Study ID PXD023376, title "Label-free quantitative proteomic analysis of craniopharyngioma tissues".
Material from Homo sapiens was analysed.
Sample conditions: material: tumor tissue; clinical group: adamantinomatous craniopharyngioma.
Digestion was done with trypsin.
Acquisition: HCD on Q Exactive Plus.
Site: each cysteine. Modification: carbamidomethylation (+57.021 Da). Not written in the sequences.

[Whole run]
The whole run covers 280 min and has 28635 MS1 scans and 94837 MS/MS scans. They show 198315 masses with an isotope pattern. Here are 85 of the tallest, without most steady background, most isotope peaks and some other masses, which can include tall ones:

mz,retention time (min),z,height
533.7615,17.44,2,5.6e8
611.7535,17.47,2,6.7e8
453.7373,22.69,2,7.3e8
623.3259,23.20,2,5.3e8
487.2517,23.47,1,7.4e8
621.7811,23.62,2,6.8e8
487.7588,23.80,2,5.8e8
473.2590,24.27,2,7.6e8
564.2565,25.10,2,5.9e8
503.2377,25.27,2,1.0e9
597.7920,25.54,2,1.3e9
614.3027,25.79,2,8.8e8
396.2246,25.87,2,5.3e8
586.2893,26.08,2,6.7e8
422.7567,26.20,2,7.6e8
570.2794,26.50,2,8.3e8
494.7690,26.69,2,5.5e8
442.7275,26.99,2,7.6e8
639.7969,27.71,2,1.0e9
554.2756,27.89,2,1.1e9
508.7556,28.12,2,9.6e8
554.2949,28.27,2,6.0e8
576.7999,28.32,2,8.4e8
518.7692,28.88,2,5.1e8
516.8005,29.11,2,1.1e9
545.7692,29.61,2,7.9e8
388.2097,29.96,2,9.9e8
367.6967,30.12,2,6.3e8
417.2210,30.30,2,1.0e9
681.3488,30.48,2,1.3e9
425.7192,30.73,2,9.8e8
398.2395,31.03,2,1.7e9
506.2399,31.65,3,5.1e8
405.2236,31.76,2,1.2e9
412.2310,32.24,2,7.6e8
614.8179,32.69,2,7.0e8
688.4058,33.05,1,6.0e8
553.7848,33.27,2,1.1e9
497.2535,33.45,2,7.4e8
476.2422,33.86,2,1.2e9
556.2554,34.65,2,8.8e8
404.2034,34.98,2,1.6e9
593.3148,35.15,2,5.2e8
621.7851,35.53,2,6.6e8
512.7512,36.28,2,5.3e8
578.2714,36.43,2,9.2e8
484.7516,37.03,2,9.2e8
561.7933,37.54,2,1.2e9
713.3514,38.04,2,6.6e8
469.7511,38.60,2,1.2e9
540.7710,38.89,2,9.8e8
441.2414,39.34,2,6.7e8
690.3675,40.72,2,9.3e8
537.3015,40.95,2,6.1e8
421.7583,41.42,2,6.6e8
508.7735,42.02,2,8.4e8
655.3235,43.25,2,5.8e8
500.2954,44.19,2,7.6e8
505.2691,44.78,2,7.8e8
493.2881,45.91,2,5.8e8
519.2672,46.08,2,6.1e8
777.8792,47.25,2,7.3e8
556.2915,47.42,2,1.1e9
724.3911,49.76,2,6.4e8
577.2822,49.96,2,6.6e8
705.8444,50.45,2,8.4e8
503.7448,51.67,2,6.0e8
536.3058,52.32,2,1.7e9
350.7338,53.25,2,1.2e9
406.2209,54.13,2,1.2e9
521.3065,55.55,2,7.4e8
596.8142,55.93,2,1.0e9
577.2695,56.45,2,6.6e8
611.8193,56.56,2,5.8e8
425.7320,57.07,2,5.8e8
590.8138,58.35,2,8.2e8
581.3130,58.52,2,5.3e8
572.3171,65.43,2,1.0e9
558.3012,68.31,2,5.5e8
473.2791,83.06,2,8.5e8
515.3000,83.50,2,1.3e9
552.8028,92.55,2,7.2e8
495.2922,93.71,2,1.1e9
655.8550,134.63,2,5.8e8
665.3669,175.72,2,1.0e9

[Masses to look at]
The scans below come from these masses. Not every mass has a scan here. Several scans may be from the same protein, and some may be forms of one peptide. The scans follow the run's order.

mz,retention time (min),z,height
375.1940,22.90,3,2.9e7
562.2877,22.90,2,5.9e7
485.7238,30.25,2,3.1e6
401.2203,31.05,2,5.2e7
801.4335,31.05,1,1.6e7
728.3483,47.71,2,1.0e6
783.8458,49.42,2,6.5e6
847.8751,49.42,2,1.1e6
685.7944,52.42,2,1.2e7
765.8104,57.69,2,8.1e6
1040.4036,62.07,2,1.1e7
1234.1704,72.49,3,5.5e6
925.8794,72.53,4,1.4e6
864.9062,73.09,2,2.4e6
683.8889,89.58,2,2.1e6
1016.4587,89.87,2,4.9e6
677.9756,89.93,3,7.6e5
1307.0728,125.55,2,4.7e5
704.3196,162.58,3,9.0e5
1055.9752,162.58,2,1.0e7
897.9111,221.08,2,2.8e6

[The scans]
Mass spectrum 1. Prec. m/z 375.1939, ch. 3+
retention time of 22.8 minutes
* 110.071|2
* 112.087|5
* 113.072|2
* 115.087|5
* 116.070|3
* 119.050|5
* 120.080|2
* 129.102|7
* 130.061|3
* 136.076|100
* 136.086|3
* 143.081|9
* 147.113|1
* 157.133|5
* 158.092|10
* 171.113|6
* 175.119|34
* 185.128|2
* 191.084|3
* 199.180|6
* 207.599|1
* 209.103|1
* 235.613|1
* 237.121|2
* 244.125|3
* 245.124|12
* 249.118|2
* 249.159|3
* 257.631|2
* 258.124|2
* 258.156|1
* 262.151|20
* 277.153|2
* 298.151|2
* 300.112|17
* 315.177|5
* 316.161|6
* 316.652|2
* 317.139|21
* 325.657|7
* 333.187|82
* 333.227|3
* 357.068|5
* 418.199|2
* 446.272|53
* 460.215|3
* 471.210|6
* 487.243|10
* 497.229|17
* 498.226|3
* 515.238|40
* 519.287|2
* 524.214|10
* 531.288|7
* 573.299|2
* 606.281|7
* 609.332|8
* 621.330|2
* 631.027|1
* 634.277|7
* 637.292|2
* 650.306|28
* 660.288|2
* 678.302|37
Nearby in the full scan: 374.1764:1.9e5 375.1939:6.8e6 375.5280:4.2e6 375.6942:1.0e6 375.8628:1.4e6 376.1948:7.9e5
Assignments: 175.119 (y1 +R), 262.151 (y2 +S), 333.187 (y3 +A), 446.272 (y4 +L), 609.332 (y5 +Y), 317.139 (b2 +CR), 207.599 (b3++ +P), 515.238 (b4 +T), 258.124 (b4++), 678.302 (b5 +Y), 158.092 (y1-NH3), 245.124 (y2-NH3), 315.177 (y3-H2O), 316.161 (y3-NH3), 300.112 (b2-NH3), 497.229 (b4-H2O), 249.118 (b4-H2O++), 660.288 (b5-H2O), 487.243 (a4), 650.306 (a5), 157.133 (internal LA-CO), 185.128 (internal LA), 249.159 (internal YL-CO), 277.153 (internal YL), 112.087 (imm R-NH3), 136.076 (imm Y)
Best hit: CRPTYLASR (prob. 99%)
Protein: Keratin-associated protein 13-1 (KRTAP13-1, Q8IUC0) (or a close relative)

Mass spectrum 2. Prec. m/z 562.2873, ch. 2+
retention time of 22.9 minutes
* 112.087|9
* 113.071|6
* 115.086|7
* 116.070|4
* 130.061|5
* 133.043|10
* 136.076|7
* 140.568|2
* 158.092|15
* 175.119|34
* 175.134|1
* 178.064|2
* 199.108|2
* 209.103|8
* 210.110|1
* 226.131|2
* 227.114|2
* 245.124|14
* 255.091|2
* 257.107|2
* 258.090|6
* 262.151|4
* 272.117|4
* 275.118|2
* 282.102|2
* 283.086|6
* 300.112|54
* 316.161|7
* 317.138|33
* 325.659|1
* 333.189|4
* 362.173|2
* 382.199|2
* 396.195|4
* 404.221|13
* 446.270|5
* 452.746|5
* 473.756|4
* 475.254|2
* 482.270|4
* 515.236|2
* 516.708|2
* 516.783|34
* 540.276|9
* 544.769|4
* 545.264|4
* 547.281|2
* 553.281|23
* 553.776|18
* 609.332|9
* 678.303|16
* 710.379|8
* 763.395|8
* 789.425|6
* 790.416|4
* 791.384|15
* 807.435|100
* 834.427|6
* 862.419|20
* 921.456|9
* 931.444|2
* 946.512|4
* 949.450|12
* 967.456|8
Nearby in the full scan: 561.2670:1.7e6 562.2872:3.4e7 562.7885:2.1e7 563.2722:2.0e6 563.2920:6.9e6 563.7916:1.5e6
Same neutral mass as scan 1, in a different charge state and at about the same time. The peaks in common include that scan's b2, b4, b5, y1, y2, y3, y4 and y5.
Assignments: 175.119 (y1 +R), 262.151 (y2 +S), 333.189 (y3 +A), 446.270 (y4 +L), 609.332 (y5 +Y), 710.379 (y6 +T), 807.435 (y7 +P), 404.221 (y7++), 482.270 (y8++ +R), 317.138 (b2 +CR), 515.236 (b4 +PT), 678.303 (b5 +Y), 791.384 (b6 +L), 396.195 (b6++), 862.419 (b7 +A), 949.450 (b8 +S), 158.092 (y1-NH3), 245.124 (y2-NH3), 316.161 (y3-NH3), 789.425 (y7-H2O), 790.416 (y7-NH3), 946.512 (y8-NH3), 473.756 (y8-NH3++), 300.112 (b2-NH3), 931.444 (b8-H2O), 133.043 (a1), 834.427 (a7), 921.456 (a8), 553.281 (precursor-H2O++), 553.776 (precursor-NH3++), 199.108 (internal PT), 475.254 (internal PTYL), 112.087 (imm R-NH3), 136.076 (imm Y)
Best hit: CRPTYLASR (prob. 99%)
Protein: Keratin-associated protein 13-1 (KRTAP13-1, Q8IUC0) (or a close relative)

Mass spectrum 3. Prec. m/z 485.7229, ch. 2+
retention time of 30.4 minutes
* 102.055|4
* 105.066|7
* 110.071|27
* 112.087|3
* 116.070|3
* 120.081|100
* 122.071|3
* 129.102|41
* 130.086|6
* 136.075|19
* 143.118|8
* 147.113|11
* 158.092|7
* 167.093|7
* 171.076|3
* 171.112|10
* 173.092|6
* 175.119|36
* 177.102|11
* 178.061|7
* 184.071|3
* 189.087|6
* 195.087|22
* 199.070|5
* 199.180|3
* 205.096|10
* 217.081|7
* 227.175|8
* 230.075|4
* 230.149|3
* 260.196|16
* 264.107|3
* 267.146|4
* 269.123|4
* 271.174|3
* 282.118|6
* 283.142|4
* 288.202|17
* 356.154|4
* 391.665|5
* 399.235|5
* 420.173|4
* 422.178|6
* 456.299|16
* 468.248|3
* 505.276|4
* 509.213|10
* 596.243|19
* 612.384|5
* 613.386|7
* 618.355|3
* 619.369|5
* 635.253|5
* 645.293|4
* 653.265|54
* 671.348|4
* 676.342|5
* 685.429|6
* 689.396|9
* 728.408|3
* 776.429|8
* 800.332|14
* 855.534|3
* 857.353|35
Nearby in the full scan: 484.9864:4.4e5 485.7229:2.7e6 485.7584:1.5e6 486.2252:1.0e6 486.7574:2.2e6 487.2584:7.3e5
Assignments: 175.119 (y1 +R), 422.178 (y3 +SC), 509.213 (y4 +S), 596.243 (y5 +S), 653.265 (y6 +G), 800.332 (y7 +F), 857.353 (y8 +G), 171.112 (b2 +LG), 158.092 (y1-NH3), 635.253 (y6-H2O), 391.665 (y7-H2O++), 420.173 (y8-H2O++), 143.118 (a2), 177.102 (internal GF-CO), 205.096 (internal GF), 112.087 (imm R-NH3), 120.081 (imm F)
Best hit: LGFGSSSCR (prob. 99%)
Protein: Keratin-associated protein 13-1 (KRTAP13-1, Q8IUC0) (or a close relative)

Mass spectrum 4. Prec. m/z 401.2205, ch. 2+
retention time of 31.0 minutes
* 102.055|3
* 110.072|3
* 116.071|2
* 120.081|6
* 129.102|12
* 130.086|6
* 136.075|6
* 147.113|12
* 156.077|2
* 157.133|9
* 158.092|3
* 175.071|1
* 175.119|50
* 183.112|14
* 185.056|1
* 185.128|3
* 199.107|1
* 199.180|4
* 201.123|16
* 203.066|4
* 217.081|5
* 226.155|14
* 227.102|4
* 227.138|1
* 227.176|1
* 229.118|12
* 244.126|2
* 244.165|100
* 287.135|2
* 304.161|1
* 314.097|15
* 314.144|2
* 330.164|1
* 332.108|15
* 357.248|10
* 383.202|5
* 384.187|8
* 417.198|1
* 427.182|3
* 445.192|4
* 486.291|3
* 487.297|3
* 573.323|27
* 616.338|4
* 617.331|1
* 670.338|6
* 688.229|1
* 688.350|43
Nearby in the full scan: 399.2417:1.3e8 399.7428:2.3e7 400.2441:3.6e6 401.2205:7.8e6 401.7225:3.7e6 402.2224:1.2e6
Assignments: 147.113 (y1 +K), 244.165 (y2 +P), 357.248 (y3 +L), 486.291 (y4 +E), 573.323 (y5 +S), 229.118 (b2 +DL), 445.192 (b4 +SE), 129.102 (y1-H2O), 130.086 (y1-NH3), 226.155 (y2-H2O), 227.138 (y2-NH3), 427.182 (b4-H2O), 201.123 (a2), 417.198 (a4), 217.081 (internal SE), 330.164 (internal LSE), 102.055 (imm E)
Best hit: DLSELPK (prob. 95%)
Protein: Probable ATP-dependent RNA helicase DDX17 (DDX17, Q92841) (or a close relative)

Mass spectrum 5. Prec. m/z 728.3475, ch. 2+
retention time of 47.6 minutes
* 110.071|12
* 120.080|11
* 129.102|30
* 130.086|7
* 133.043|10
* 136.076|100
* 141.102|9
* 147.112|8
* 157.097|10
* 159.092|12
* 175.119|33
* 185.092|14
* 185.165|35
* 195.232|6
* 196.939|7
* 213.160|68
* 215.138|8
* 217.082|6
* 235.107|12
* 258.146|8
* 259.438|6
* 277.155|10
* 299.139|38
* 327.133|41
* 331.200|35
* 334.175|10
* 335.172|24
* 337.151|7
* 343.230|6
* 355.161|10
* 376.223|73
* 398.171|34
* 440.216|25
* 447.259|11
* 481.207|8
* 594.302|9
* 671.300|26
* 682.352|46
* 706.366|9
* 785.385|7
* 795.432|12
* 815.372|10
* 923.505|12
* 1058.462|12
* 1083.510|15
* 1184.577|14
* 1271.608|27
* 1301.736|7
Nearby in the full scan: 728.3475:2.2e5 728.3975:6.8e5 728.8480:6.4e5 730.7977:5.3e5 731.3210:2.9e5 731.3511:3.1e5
Assignments: 175.119 (y1 +R), 682.352 (y6), 795.432 (y7 +L), 923.505 (y8 +Q), 1083.510 (y9 +C), 1184.577 (y10 +T), 1271.608 (y11 +S), 185.092 (b2 +SP), 355.161 (b4-H2O), 157.097 (a2), 258.146 (internal LGS), 133.043 (imm C(cam)), 136.076 (imm Y)
Best hit: SPSTCQLGSSLYR (prob. 99%)
Protein: Keratin-associated protein 13-1 (KRTAP13-1, Q8IUC0) (or a close relative)

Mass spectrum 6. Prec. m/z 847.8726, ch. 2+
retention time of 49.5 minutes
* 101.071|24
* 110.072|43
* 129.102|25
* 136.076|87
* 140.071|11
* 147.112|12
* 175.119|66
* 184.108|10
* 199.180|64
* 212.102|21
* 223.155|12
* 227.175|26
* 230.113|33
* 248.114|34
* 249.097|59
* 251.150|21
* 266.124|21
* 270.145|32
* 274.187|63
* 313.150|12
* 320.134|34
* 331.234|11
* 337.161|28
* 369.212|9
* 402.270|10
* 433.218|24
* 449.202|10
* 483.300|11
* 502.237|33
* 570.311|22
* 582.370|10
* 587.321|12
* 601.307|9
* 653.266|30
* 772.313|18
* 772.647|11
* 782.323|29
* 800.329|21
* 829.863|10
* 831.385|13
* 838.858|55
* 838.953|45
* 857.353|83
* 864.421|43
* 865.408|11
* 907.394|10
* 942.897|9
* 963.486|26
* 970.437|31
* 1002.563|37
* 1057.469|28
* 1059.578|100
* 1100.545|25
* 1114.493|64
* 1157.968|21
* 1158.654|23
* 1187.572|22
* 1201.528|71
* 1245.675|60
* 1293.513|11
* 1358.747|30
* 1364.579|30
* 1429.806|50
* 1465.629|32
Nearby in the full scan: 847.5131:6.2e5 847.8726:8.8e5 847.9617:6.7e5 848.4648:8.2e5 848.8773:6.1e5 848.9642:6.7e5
Relative to scan 3, the neutral mass is about 724.30 Da heavier. Recurring here: scan 3's y1, y6, y7 and y8.
Assignments: 175.119 (y1 +R), 653.266 (y6), 800.329 (y7 +F), 857.353 (y8 +G), 970.437 (y9 +L), 1057.469 (y10 +S), 1114.493 (y11 +G), 1201.528 (y12 +S), 1364.579 (y13 +Y), 1465.629 (y14 +T), 230.113 (b2 +QT), 782.323 (y7-H2O), 212.102 (b2-H2O), 313.150 (b3-H2O), 101.071 (a1), 838.858 (precursor-H2O++), 136.076 (imm Y)
Best hit: QTTYSGSLGFGSSSCR (prob. 99%)
Protein: Keratin-associated protein 13-1 (KRTAP13-1, Q8IUC0) (or a close relative)

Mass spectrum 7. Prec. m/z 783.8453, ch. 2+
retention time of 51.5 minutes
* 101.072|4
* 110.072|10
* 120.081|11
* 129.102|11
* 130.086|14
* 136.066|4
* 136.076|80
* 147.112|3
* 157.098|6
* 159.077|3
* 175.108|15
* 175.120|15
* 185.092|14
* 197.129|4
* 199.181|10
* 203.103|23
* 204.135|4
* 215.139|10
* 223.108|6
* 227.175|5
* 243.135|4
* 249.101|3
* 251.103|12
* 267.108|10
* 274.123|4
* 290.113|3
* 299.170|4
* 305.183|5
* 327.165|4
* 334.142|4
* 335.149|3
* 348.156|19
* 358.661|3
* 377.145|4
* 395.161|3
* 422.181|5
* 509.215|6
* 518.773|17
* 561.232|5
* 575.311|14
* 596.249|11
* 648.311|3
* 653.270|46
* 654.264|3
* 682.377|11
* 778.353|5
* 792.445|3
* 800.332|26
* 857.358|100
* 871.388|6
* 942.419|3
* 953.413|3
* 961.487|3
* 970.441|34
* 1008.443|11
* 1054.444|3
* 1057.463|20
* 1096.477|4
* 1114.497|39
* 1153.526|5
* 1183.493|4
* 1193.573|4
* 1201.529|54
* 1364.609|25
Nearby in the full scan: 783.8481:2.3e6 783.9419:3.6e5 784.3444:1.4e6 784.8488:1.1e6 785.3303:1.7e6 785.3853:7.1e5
Against scan 6, this peptide measures about 128.05 Da lighter. Recurring here: that scan's y6, y7, y8, y9, y10, y11, y12 and y13.
Assignments: 175.120 (y1 +R), 335.149 (y2 +C), 422.181 (y3 +S), 509.215 (y4 +S), 596.249 (y5 +S), 653.270 (y6 +G), 800.332 (y7 +F), 857.358 (y8 +G), 970.441 (y9 +L), 1057.463 (y10 +S), 1114.497 (y11 +G), 1201.529 (y12 +S), 1364.609 (y13 +Y), 203.103 (b2 +TT), 953.413 (y9-NH3), 1096.477 (y11-H2O), 185.092 (b2-H2O), 348.156 (b3-H2O), 175.108 (a2), 223.108 (internal YS-CO), 251.103 (internal YS), 120.081 (imm F), 136.076 (imm Y)
Best hit: TTYSGSLGFGSSSCR (prob. 99%)
Protein: Keratin-associated protein 13-1 (KRTAP13-1, Q8IUC0) (or a close relative)

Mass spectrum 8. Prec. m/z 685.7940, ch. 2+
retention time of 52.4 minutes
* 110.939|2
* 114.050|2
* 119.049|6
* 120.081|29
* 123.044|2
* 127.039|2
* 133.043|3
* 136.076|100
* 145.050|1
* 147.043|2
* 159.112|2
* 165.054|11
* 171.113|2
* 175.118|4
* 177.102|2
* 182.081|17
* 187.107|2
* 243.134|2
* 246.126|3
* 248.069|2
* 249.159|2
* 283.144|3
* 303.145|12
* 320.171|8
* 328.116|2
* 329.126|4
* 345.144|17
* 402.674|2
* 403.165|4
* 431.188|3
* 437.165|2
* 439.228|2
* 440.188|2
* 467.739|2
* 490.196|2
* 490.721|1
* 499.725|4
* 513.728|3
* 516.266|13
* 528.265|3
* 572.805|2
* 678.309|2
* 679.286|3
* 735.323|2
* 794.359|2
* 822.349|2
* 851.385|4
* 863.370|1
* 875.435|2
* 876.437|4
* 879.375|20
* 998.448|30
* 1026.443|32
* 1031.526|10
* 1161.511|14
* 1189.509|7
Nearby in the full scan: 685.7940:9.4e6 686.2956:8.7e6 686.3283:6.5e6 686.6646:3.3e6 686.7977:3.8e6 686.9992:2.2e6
Assignments: 182.081 (y1 +Y), 345.144 (y2 +Y), 320.171 (b2 +YR), 735.323 (b6), 822.349 (b7 +S), 879.375 (b8 +G), 440.188 (b8++), 1026.443 (b9 +F), 513.728 (b9++), 1189.509 (b10 +Y), 303.145 (b2-NH3), 402.674 (b7-H2O++), 403.165 (b7-NH3++), 431.188 (b8-H2O++), 794.359 (a7), 851.385 (a8), 998.448 (a9), 1161.511 (a10), 120.081 (imm F), 133.043 (imm C(cam)), 136.076 (imm Y)
Best hit: YRPTCGSGFYY (prob. 99%)
Protein: Keratin-associated protein 13-1 (KRTAP13-1, Q8IUC0) (or a close relative)

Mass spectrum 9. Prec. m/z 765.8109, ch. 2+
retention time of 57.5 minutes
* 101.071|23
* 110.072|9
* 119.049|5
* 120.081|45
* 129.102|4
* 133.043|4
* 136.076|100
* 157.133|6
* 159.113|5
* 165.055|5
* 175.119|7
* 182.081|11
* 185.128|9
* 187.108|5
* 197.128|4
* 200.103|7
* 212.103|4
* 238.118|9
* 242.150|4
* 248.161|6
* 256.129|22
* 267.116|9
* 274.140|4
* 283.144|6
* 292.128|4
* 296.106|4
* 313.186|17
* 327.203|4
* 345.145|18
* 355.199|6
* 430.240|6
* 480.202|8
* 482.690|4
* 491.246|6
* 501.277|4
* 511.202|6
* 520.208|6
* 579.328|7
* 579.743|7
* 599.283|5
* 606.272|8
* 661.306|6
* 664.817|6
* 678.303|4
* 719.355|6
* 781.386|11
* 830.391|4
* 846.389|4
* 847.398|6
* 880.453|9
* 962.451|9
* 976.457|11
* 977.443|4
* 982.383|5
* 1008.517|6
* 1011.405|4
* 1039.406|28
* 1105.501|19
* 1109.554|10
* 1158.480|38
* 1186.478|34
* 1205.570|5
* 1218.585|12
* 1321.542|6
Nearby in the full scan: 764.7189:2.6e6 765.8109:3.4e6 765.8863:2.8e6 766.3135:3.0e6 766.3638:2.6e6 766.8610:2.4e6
Against scan 8, this peptide measures about 160.03 Da heavier. Shared peaks include that scan's y1 and y2. Shifted by that mass, divided by the ion's charge: that scan's b2 to 480.202 (b3 here), b7 to 982.383 (b8 here), b8 to 1039.406 (b9 here), b8++ to 520.208 (b9++ here), b9 to 1186.478 (b10 here).
Assignments: 182.081 (y1 +Y), 345.145 (y2 +Y), 480.202 (b3 +CYR), 678.303 (b5 +PT), 982.383 (b8 +CGS), 1039.406 (b9 +G), 520.208 (b9++), 1186.478 (b10 +F), 482.690 (b8-H2O++), 511.202 (b9-H2O++), 133.043 (a1), 296.106 (a2), 1158.480 (a10), 292.128 (internal SGF), 120.081 (imm F), 136.076 (imm Y)
Best hit: CYRPTCGSGFYY (prob. 99%)
Protein: Keratin-associated protein 13-1 (KRTAP13-1, Q8IUC0) (or a close relative)

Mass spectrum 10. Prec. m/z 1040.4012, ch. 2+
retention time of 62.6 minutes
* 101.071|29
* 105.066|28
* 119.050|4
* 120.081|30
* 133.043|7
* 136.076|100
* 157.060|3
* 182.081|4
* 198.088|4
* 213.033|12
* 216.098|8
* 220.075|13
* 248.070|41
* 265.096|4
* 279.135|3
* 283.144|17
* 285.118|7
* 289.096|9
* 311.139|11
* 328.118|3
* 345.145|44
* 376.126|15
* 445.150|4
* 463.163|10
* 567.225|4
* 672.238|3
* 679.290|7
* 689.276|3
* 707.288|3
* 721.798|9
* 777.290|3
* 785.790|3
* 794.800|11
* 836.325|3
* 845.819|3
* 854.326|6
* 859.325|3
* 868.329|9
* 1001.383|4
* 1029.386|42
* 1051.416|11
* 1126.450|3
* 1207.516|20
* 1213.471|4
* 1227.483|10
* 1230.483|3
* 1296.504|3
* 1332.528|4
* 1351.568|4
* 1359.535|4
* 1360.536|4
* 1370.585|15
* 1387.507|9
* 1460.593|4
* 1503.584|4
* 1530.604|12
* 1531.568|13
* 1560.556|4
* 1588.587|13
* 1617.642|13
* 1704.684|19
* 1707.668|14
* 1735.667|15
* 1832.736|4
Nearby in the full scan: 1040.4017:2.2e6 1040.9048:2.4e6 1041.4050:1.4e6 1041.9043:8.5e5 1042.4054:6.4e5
Compared with scan 9, this peptide measures about 549.18 Da heavier. Shared peaks include that scan's y1 and y2. Shifted by that mass, divided by the ion's charge: that scan's b3 to 1029.386 (b8 here), b5 to 1227.483 (b10 here), b8 to 1531.568 (b13 here), b9 to 1588.587 (b14 here), b9++ to 794.800 (b14++ here).
Assignments: 182.081 (y1 +Y), 345.145 (y2 +Y), 1051.416 (y9), 1207.516 (y10 +R), 1370.585 (y11 +Y), 1530.604 (y12 +C), 1617.642 (y13 +S), 1704.684 (y14 +S), 1832.736 (y15 +Q), 248.070 (b2 +SC), 376.126 (b3 +Q), 463.163 (b4 +S), 1029.386 (b8), 1126.450 (b9 +P), 1227.483 (b10 +T), 1387.507 (b11 +C), 1531.568 (b13 +GS), 1588.587 (b14 +G), 794.800 (b14++), 1735.667 (b15 +F), 868.329 (b15++), 445.150 (b4-H2O), 785.790 (b14-H2O++), 859.325 (b15-H2O++), 220.075 (a2), 1503.584 (a13), 1707.668 (a15), 198.088 (internal QS-H2O), 216.098 (internal QS), 283.144 (internal FY-CO), 289.096 (internal CQ), 311.139 (internal FY), 101.071 (imm Q), 120.081 (imm F), 133.043 (imm C(cam)), 136.076 (imm Y)
Best hit: SCQSSCYRPTCGSGFYY (prob. 99%)
Protein: Keratin-associated protein 13-1 (KRTAP13-1, Q8IUC0) (or a close relative)

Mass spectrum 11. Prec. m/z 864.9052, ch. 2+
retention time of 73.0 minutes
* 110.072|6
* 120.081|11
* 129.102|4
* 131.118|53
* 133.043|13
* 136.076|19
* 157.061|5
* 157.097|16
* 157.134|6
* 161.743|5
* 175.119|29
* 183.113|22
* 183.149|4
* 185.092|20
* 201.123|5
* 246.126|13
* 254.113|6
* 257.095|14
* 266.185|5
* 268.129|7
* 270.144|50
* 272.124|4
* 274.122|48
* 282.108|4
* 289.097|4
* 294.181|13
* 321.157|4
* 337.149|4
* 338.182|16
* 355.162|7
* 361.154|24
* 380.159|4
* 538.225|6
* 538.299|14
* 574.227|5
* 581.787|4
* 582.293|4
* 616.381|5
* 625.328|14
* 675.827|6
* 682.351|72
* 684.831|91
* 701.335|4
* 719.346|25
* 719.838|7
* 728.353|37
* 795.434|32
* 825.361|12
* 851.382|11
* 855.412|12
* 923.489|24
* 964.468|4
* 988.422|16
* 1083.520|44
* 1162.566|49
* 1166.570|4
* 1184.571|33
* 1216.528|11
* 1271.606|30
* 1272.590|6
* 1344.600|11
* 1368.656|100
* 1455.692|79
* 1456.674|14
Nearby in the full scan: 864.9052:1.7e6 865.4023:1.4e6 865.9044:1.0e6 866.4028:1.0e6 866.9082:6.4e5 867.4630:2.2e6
Compared with scan 5, this peptide measures about 273.12 Da heavier. The peaks in common include scan 5's y1, y6, y7, y8, y9, y10 and y11.
Assignments: 175.119 (y1 +R), 338.182 (y2 +Y), 538.299 (y4 +SL), 625.328 (y5 +S), 682.351 (y6 +G), 795.434 (y7 +L), 923.489 (y8 +Q), 1083.520 (y9 +C), 1184.571 (y10 +T), 1271.606 (y11 +S), 1368.656 (y12 +P), 684.831 (y12++), 1455.692 (y13 +S), 728.353 (y13++), 274.122 (b2 +LC), 361.154 (b3 +S), 321.157 (y2-NH3), 1166.570 (y10-H2O), 675.827 (y12-H2O++), 719.346 (y13-H2O++), 719.838 (y13-NH3++), 246.126 (a2), 157.097 (internal SP-CO), 183.113 (internal SL-H2O), 185.092 (internal SP), 201.123 (internal SL), 254.113 (internal SPS-H2O), 272.124 (internal SPS), 289.097 (internal CQ), 574.227 (internal PSTCQ), 133.043 (imm C(cam)), 136.076 (imm Y)
Best hit: LCSPSTCQLGSSLYR (prob. 99%)
Protein: Keratin-associated protein 13-1 (KRTAP13-1, Q8IUC0) (or a close relative)

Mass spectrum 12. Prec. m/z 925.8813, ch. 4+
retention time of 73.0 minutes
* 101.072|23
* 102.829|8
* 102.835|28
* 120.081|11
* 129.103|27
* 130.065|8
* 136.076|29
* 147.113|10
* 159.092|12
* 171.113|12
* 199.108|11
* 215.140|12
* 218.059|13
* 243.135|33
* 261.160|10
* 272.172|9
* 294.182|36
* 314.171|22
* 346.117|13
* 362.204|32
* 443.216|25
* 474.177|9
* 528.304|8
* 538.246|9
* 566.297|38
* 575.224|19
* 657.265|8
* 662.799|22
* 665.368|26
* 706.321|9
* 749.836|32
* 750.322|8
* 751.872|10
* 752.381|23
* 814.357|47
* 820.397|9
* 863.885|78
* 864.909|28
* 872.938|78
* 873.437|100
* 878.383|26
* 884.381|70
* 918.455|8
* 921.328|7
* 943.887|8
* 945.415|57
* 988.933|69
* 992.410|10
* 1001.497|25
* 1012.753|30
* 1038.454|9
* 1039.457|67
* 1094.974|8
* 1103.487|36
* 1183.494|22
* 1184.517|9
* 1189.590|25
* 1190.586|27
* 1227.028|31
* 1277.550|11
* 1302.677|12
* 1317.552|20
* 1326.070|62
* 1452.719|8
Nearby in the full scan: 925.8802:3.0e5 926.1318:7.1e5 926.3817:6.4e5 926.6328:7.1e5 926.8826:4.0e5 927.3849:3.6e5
Assignments: 272.172 (y2 +PR), 662.799 (y10++), 706.321 (y11++ +S), 749.836 (y12++ +S), 814.357 (y13++ +E), 863.885 (y14++ +V), 945.415 (y15++ +Y), 988.933 (y16++ +S), 1039.457 (y17++ +T), 1103.487 (y18++ +Q), 1183.494 (y19++ +C), 1227.028 (y20++ +S), 1277.550 (y21++ +T), 1326.070 (y22++ +P), 884.381 (y22+++), 218.059 (b2 +GC), 346.117 (b3 +Q), 474.177 (b4 +Q), 575.224 (b5 +T), 921.328 (b7 +CW), 820.397 (y6-H2O), 1094.974 (y18-NH3++), 1317.552 (y22-NH3++), 171.113 (internal PT-CO), 199.108 (internal PT), 101.072 (imm Q), 136.076 (imm Y), 159.092 (imm W)
Best hit: GCQQTCWEPTSCQTSYVESSPCQTSCYRPR (prob. 99%)
Protein: Keratin-associated protein 13-1 (KRTAP13-1, Q8IUC0) (or a close relative)

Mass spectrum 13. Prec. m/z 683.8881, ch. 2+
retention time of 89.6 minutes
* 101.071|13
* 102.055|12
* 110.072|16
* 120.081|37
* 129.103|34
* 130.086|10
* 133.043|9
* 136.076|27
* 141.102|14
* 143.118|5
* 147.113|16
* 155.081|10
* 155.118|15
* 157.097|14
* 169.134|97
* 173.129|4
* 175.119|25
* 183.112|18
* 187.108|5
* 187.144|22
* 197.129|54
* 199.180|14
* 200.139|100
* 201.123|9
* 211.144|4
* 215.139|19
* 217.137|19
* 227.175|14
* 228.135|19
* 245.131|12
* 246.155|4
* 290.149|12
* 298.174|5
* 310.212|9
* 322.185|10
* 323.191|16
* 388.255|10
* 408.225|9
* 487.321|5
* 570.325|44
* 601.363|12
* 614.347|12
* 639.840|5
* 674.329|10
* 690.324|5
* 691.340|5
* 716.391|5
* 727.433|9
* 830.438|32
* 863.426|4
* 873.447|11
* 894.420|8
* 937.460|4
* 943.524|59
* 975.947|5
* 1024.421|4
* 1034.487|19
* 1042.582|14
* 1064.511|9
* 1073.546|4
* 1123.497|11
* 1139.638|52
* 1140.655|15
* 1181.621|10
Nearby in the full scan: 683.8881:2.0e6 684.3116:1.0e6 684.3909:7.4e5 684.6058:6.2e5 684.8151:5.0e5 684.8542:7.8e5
Assignments: 147.113 (y1 +K), 388.255 (y3 +QI), 487.321 (y4 +V), 601.363 (y5 +N), 716.391 (y6 +D), 830.438 (y7 +N), 943.524 (y8 +I), 1042.582 (y9 +V), 1139.638 (y10 +P), 570.325 (y10++), 228.135 (b2 +NI), 129.103 (y1-H2O), 130.086 (y1-NH3), 863.426 (b8-NH3), 200.139 (a2), 310.212 (internal IPV), 101.071 (imm Q)
Best hit: NIPVINDNVQIK (prob. 99%)
Protein: Sodium/hydrogen exchanger 9B2 (SLC9B2, Q86UD5)

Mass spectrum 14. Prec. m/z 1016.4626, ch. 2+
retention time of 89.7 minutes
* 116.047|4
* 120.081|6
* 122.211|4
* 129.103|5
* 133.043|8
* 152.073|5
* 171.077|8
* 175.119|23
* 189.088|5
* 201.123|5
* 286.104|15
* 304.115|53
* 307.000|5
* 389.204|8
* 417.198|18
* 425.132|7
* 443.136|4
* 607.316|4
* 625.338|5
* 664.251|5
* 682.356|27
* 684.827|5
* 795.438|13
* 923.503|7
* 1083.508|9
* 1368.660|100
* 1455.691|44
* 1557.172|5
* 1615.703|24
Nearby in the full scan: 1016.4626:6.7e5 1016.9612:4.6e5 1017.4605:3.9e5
Against scan 11, this peptide measures about 303.11 Da heavier. The peaks in common include scan 11's y5, y6, y7, y8, y9, y12, y12++ and y13.
Assignments: 175.119 (y1 +R), 625.338 (y5), 682.356 (y6 +G), 795.438 (y7 +L), 923.503 (y8 +Q), 1083.508 (y9 +C), 1368.660 (y12 +PST), 684.827 (y12++), 1455.691 (y13 +S), 1615.703 (y14 +C), 189.088 (b2 +ST), 304.115 (b3 +D), 417.198 (b4 +L), 664.251 (b6 +CS), 607.316 (y5-H2O), 171.077 (b2-H2O), 286.104 (b3-H2O), 389.204 (a4), 201.123 (internal SL), 133.043 (imm C(cam))
Best hit: STDLCSPSTCQLGSSLYR (prob. 99%)
Protein: Keratin-associated protein 13-1 (KRTAP13-1, Q8IUC0) (or a close relative)

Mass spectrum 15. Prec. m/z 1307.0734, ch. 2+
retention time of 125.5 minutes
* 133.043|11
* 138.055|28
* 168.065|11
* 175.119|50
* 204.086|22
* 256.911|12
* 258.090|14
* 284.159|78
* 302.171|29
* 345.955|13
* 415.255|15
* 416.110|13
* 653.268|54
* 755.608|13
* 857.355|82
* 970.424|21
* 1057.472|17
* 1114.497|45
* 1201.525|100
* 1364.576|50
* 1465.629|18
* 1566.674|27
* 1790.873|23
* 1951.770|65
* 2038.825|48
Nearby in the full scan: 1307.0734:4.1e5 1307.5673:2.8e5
Compared with scan 6, the neutral mass is about 918.40 Da heavier. The peaks in common include scan 6's y1, y6, y8, y10, y11, y12, y13 and y14.
Assignments: 175.119 (y1 +R), 653.268 (y6), 857.355 (y8 +GF), 1057.472 (y10 +SL), 1114.497 (y11 +G), 1201.525 (y12 +S), 1364.576 (y13 +Y), 1465.629 (y14 +T), 1566.674 (y15 +T), 302.171 (b3 +TSL), 415.255 (b4 +L), 284.159 (b3-H2O), 258.090 (internal PC), 133.043 (imm C(cam))
Best hit: TSLLCSPCQTTYSGSLGFGSSSCR (prob. 99%)
Protein: Keratin-associated protein 13-1 (KRTAP13-1, Q8IUC0) (or a close relative)

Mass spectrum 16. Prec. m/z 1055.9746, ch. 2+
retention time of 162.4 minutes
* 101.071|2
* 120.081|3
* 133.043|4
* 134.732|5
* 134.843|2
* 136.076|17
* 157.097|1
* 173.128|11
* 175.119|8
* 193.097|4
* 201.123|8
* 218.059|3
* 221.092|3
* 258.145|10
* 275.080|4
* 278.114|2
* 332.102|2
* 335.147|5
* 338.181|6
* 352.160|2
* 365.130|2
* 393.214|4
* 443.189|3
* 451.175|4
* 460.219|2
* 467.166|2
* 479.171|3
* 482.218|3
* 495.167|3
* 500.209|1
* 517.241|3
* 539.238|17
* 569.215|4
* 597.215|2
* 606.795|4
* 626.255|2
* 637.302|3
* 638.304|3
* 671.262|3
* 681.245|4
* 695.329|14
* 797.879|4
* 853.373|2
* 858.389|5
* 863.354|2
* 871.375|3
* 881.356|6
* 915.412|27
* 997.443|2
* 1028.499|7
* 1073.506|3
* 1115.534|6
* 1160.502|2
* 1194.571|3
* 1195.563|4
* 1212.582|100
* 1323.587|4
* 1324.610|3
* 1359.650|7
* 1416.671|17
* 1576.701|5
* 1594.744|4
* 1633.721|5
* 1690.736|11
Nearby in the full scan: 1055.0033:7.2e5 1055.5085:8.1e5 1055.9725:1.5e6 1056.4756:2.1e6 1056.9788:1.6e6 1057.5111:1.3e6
Assignments: 175.119 (y1 +R), 335.147 (y2 +C), 482.218 (y3 +F), 539.238 (y4 +G), 638.304 (y5 +V), 695.329 (y6 +G), 858.389 (y7 +Y), 915.412 (y8 +G), 1028.499 (y9 +L), 1115.534 (y10 +S), 1212.582 (y11 +P), 606.795 (y11++), 1359.650 (y12 +F), 1416.671 (y13 +G), 1576.701 (y14 +C), 1633.721 (y15 +G), 1690.736 (y16 +G), 201.123 (b2 +SL), 258.145 (b3 +G), 1194.571 (y11-H2O), 1195.563 (y11-NH3), 460.219 (b5-H2O), 517.241 (b6-H2O), 881.356 (b9-H2O), 173.128 (a2), 157.097 (internal GV), 193.097 (internal GY-CO), 218.059 (internal GC), 221.092 (internal GY), 275.080 (internal GGC), 278.114 (internal GYG), 332.102 (internal GGCG), 365.130 (internal CGF), 120.081 (imm F), 133.043 (imm C(cam)), 136.076 (imm Y)
Best hit: SLGYGGCGFPSLGYGVGFCR (prob. 99%)
Protein: Keratin-associated protein 13-1 (KRTAP13-1, Q8IUC0) (or a close relative)

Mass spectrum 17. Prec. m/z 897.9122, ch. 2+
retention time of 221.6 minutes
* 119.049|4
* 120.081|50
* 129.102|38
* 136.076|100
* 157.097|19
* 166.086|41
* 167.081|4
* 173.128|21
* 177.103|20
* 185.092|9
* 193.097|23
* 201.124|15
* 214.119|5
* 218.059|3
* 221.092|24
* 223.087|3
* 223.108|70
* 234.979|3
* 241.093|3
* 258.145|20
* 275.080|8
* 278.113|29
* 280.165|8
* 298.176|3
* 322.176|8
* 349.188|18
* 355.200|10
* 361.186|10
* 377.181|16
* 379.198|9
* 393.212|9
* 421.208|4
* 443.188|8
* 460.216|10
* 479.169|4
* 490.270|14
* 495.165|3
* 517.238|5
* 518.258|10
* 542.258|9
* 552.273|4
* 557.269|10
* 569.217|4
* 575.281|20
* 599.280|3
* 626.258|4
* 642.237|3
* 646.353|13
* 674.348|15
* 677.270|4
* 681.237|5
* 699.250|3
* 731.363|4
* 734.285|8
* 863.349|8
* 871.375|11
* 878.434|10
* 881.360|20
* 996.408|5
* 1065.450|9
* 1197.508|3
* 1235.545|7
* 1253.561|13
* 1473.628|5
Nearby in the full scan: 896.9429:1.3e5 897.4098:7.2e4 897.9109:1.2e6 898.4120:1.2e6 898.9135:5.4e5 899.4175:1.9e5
Relative to scan 16, the neutral mass is about 316.12 Da lighter. Shared peaks include that scan's b2 and b3. Moved by the same mass: scan 16's y4 to 223.108 (y2 here), y5 to 322.176 (y3 here), y6 to 379.198 (y4 here), y7 to 542.258 (y5 here), y8 to 599.280 (y6 here).
Assignments: 166.086 (y1 +F), 223.108 (y2 +G), 322.176 (y3 +V), 379.198 (y4 +G), 542.258 (y5 +Y), 599.280 (y6 +G), 201.124 (b2 +SL), 258.145 (b3 +G), 421.208 (b4 +Y), 1253.561 (b13), 361.186 (y4-H2O), 878.434 (y9-H2O), 460.216 (b5-H2O), 517.238 (b6-H2O), 677.270 (b7-H2O), 734.285 (b8-H2O), 881.360 (b9-H2O), 1065.450 (b11-H2O), 1235.545 (b13-H2O), 173.128 (a2), 393.212 (a4), 129.102 (internal GV-CO), 157.097 (internal GV), 167.081 (internal PS-H2O), 185.092 (internal PS), 193.097 (internal GY-CO), 214.119 (internal GVG), 218.059 (internal GC), 221.092 (internal GY), 275.080 (internal GGC), 278.113 (internal GYG), 280.165 (internal PSL-H2O), 298.176 (internal PSL), 355.200 (internal PSLG), 377.181 (internal GYGV), 518.258 (internal PSLGY), 575.281 (internal PSLGYG), 120.081 (imm F), 136.076 (imm Y)
Best hit: SLGYGGCGFPSLGYGVGF (prob. 99%)
Protein: Keratin-associated protein 13-1 (KRTAP13-1, Q8IUC0) (or a close relative)

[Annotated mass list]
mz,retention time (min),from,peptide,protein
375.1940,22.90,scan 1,CRPTYLASR,KRTAP13-1 (or a close relative)
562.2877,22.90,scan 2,CRPTYLASR,KRTAP13-1 (or a close relative)
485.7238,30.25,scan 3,LGFGSSSCR,KRTAP13-1 (or a close relative)
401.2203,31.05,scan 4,DLSELPK,DDX17 (or a close relative)
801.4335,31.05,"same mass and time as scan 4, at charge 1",DLSELPK,DDX17 (or a close relative)
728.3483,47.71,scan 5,SPSTCQLGSSLYR,KRTAP13-1 (or a close relative)
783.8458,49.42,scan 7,TTYSGSLGFGSSSCR,KRTAP13-1 (or a close relative)
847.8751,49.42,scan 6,QTTYSGSLGFGSSSCR,KRTAP13-1 (or a close relative)
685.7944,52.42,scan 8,YRPTCGSGFYY,KRTAP13-1 (or a close relative)
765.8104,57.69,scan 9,CYRPTCGSGFYY,KRTAP13-1 (or a close relative)
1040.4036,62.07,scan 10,SCQSSCYRPTCGSGFYY,KRTAP13-1 (or a close relative)
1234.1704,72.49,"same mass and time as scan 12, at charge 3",GCQQTCWEPTSCQTSYVESSPCQTSCYRPR,KRTAP13-1 (or a close relative)
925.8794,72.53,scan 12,GCQQTCWEPTSCQTSYVESSPCQTSCYRPR,KRTAP13-1 (or a close relative)
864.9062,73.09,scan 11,LCSPSTCQLGSSLYR,KRTAP13-1 (or a close relative)
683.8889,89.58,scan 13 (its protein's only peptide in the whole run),NIPVINDNVQIK,SLC9B2 (rests on one peptide)
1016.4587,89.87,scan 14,STDLCSPSTCQLGSSLYR,KRTAP13-1 (or a close relative)
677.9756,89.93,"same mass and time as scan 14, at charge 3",STDLCSPSTCQLGSSLYR,KRTAP13-1 (or a close relative)
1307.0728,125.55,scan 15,TSLLCSPCQTTYSGSLGFGSSSCR,KRTAP13-1 (or a close relative)
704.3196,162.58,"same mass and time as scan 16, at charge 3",SLGYGGCGFPSLGYGVGFCR,KRTAP13-1 (or a close relative)
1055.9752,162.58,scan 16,SLGYGGCGFPSLGYGVGFCR,KRTAP13-1 (or a close relative)
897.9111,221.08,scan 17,SLGYGGCGFPSLGYGVGF,KRTAP13-1 (or a close relative)

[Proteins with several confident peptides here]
- Scans 1, 2, 3, 5, 6, 7, 8, 9, 10, 11, 12, 14, 15, 16 and 17: 14 peptides of Keratin-associated protein 13-1 (KRTAP13-1, Q8IUC0). These scans cover residues 37-108 and 129-172 of its 172 residues. 6 of the peptides could also come from a close relative.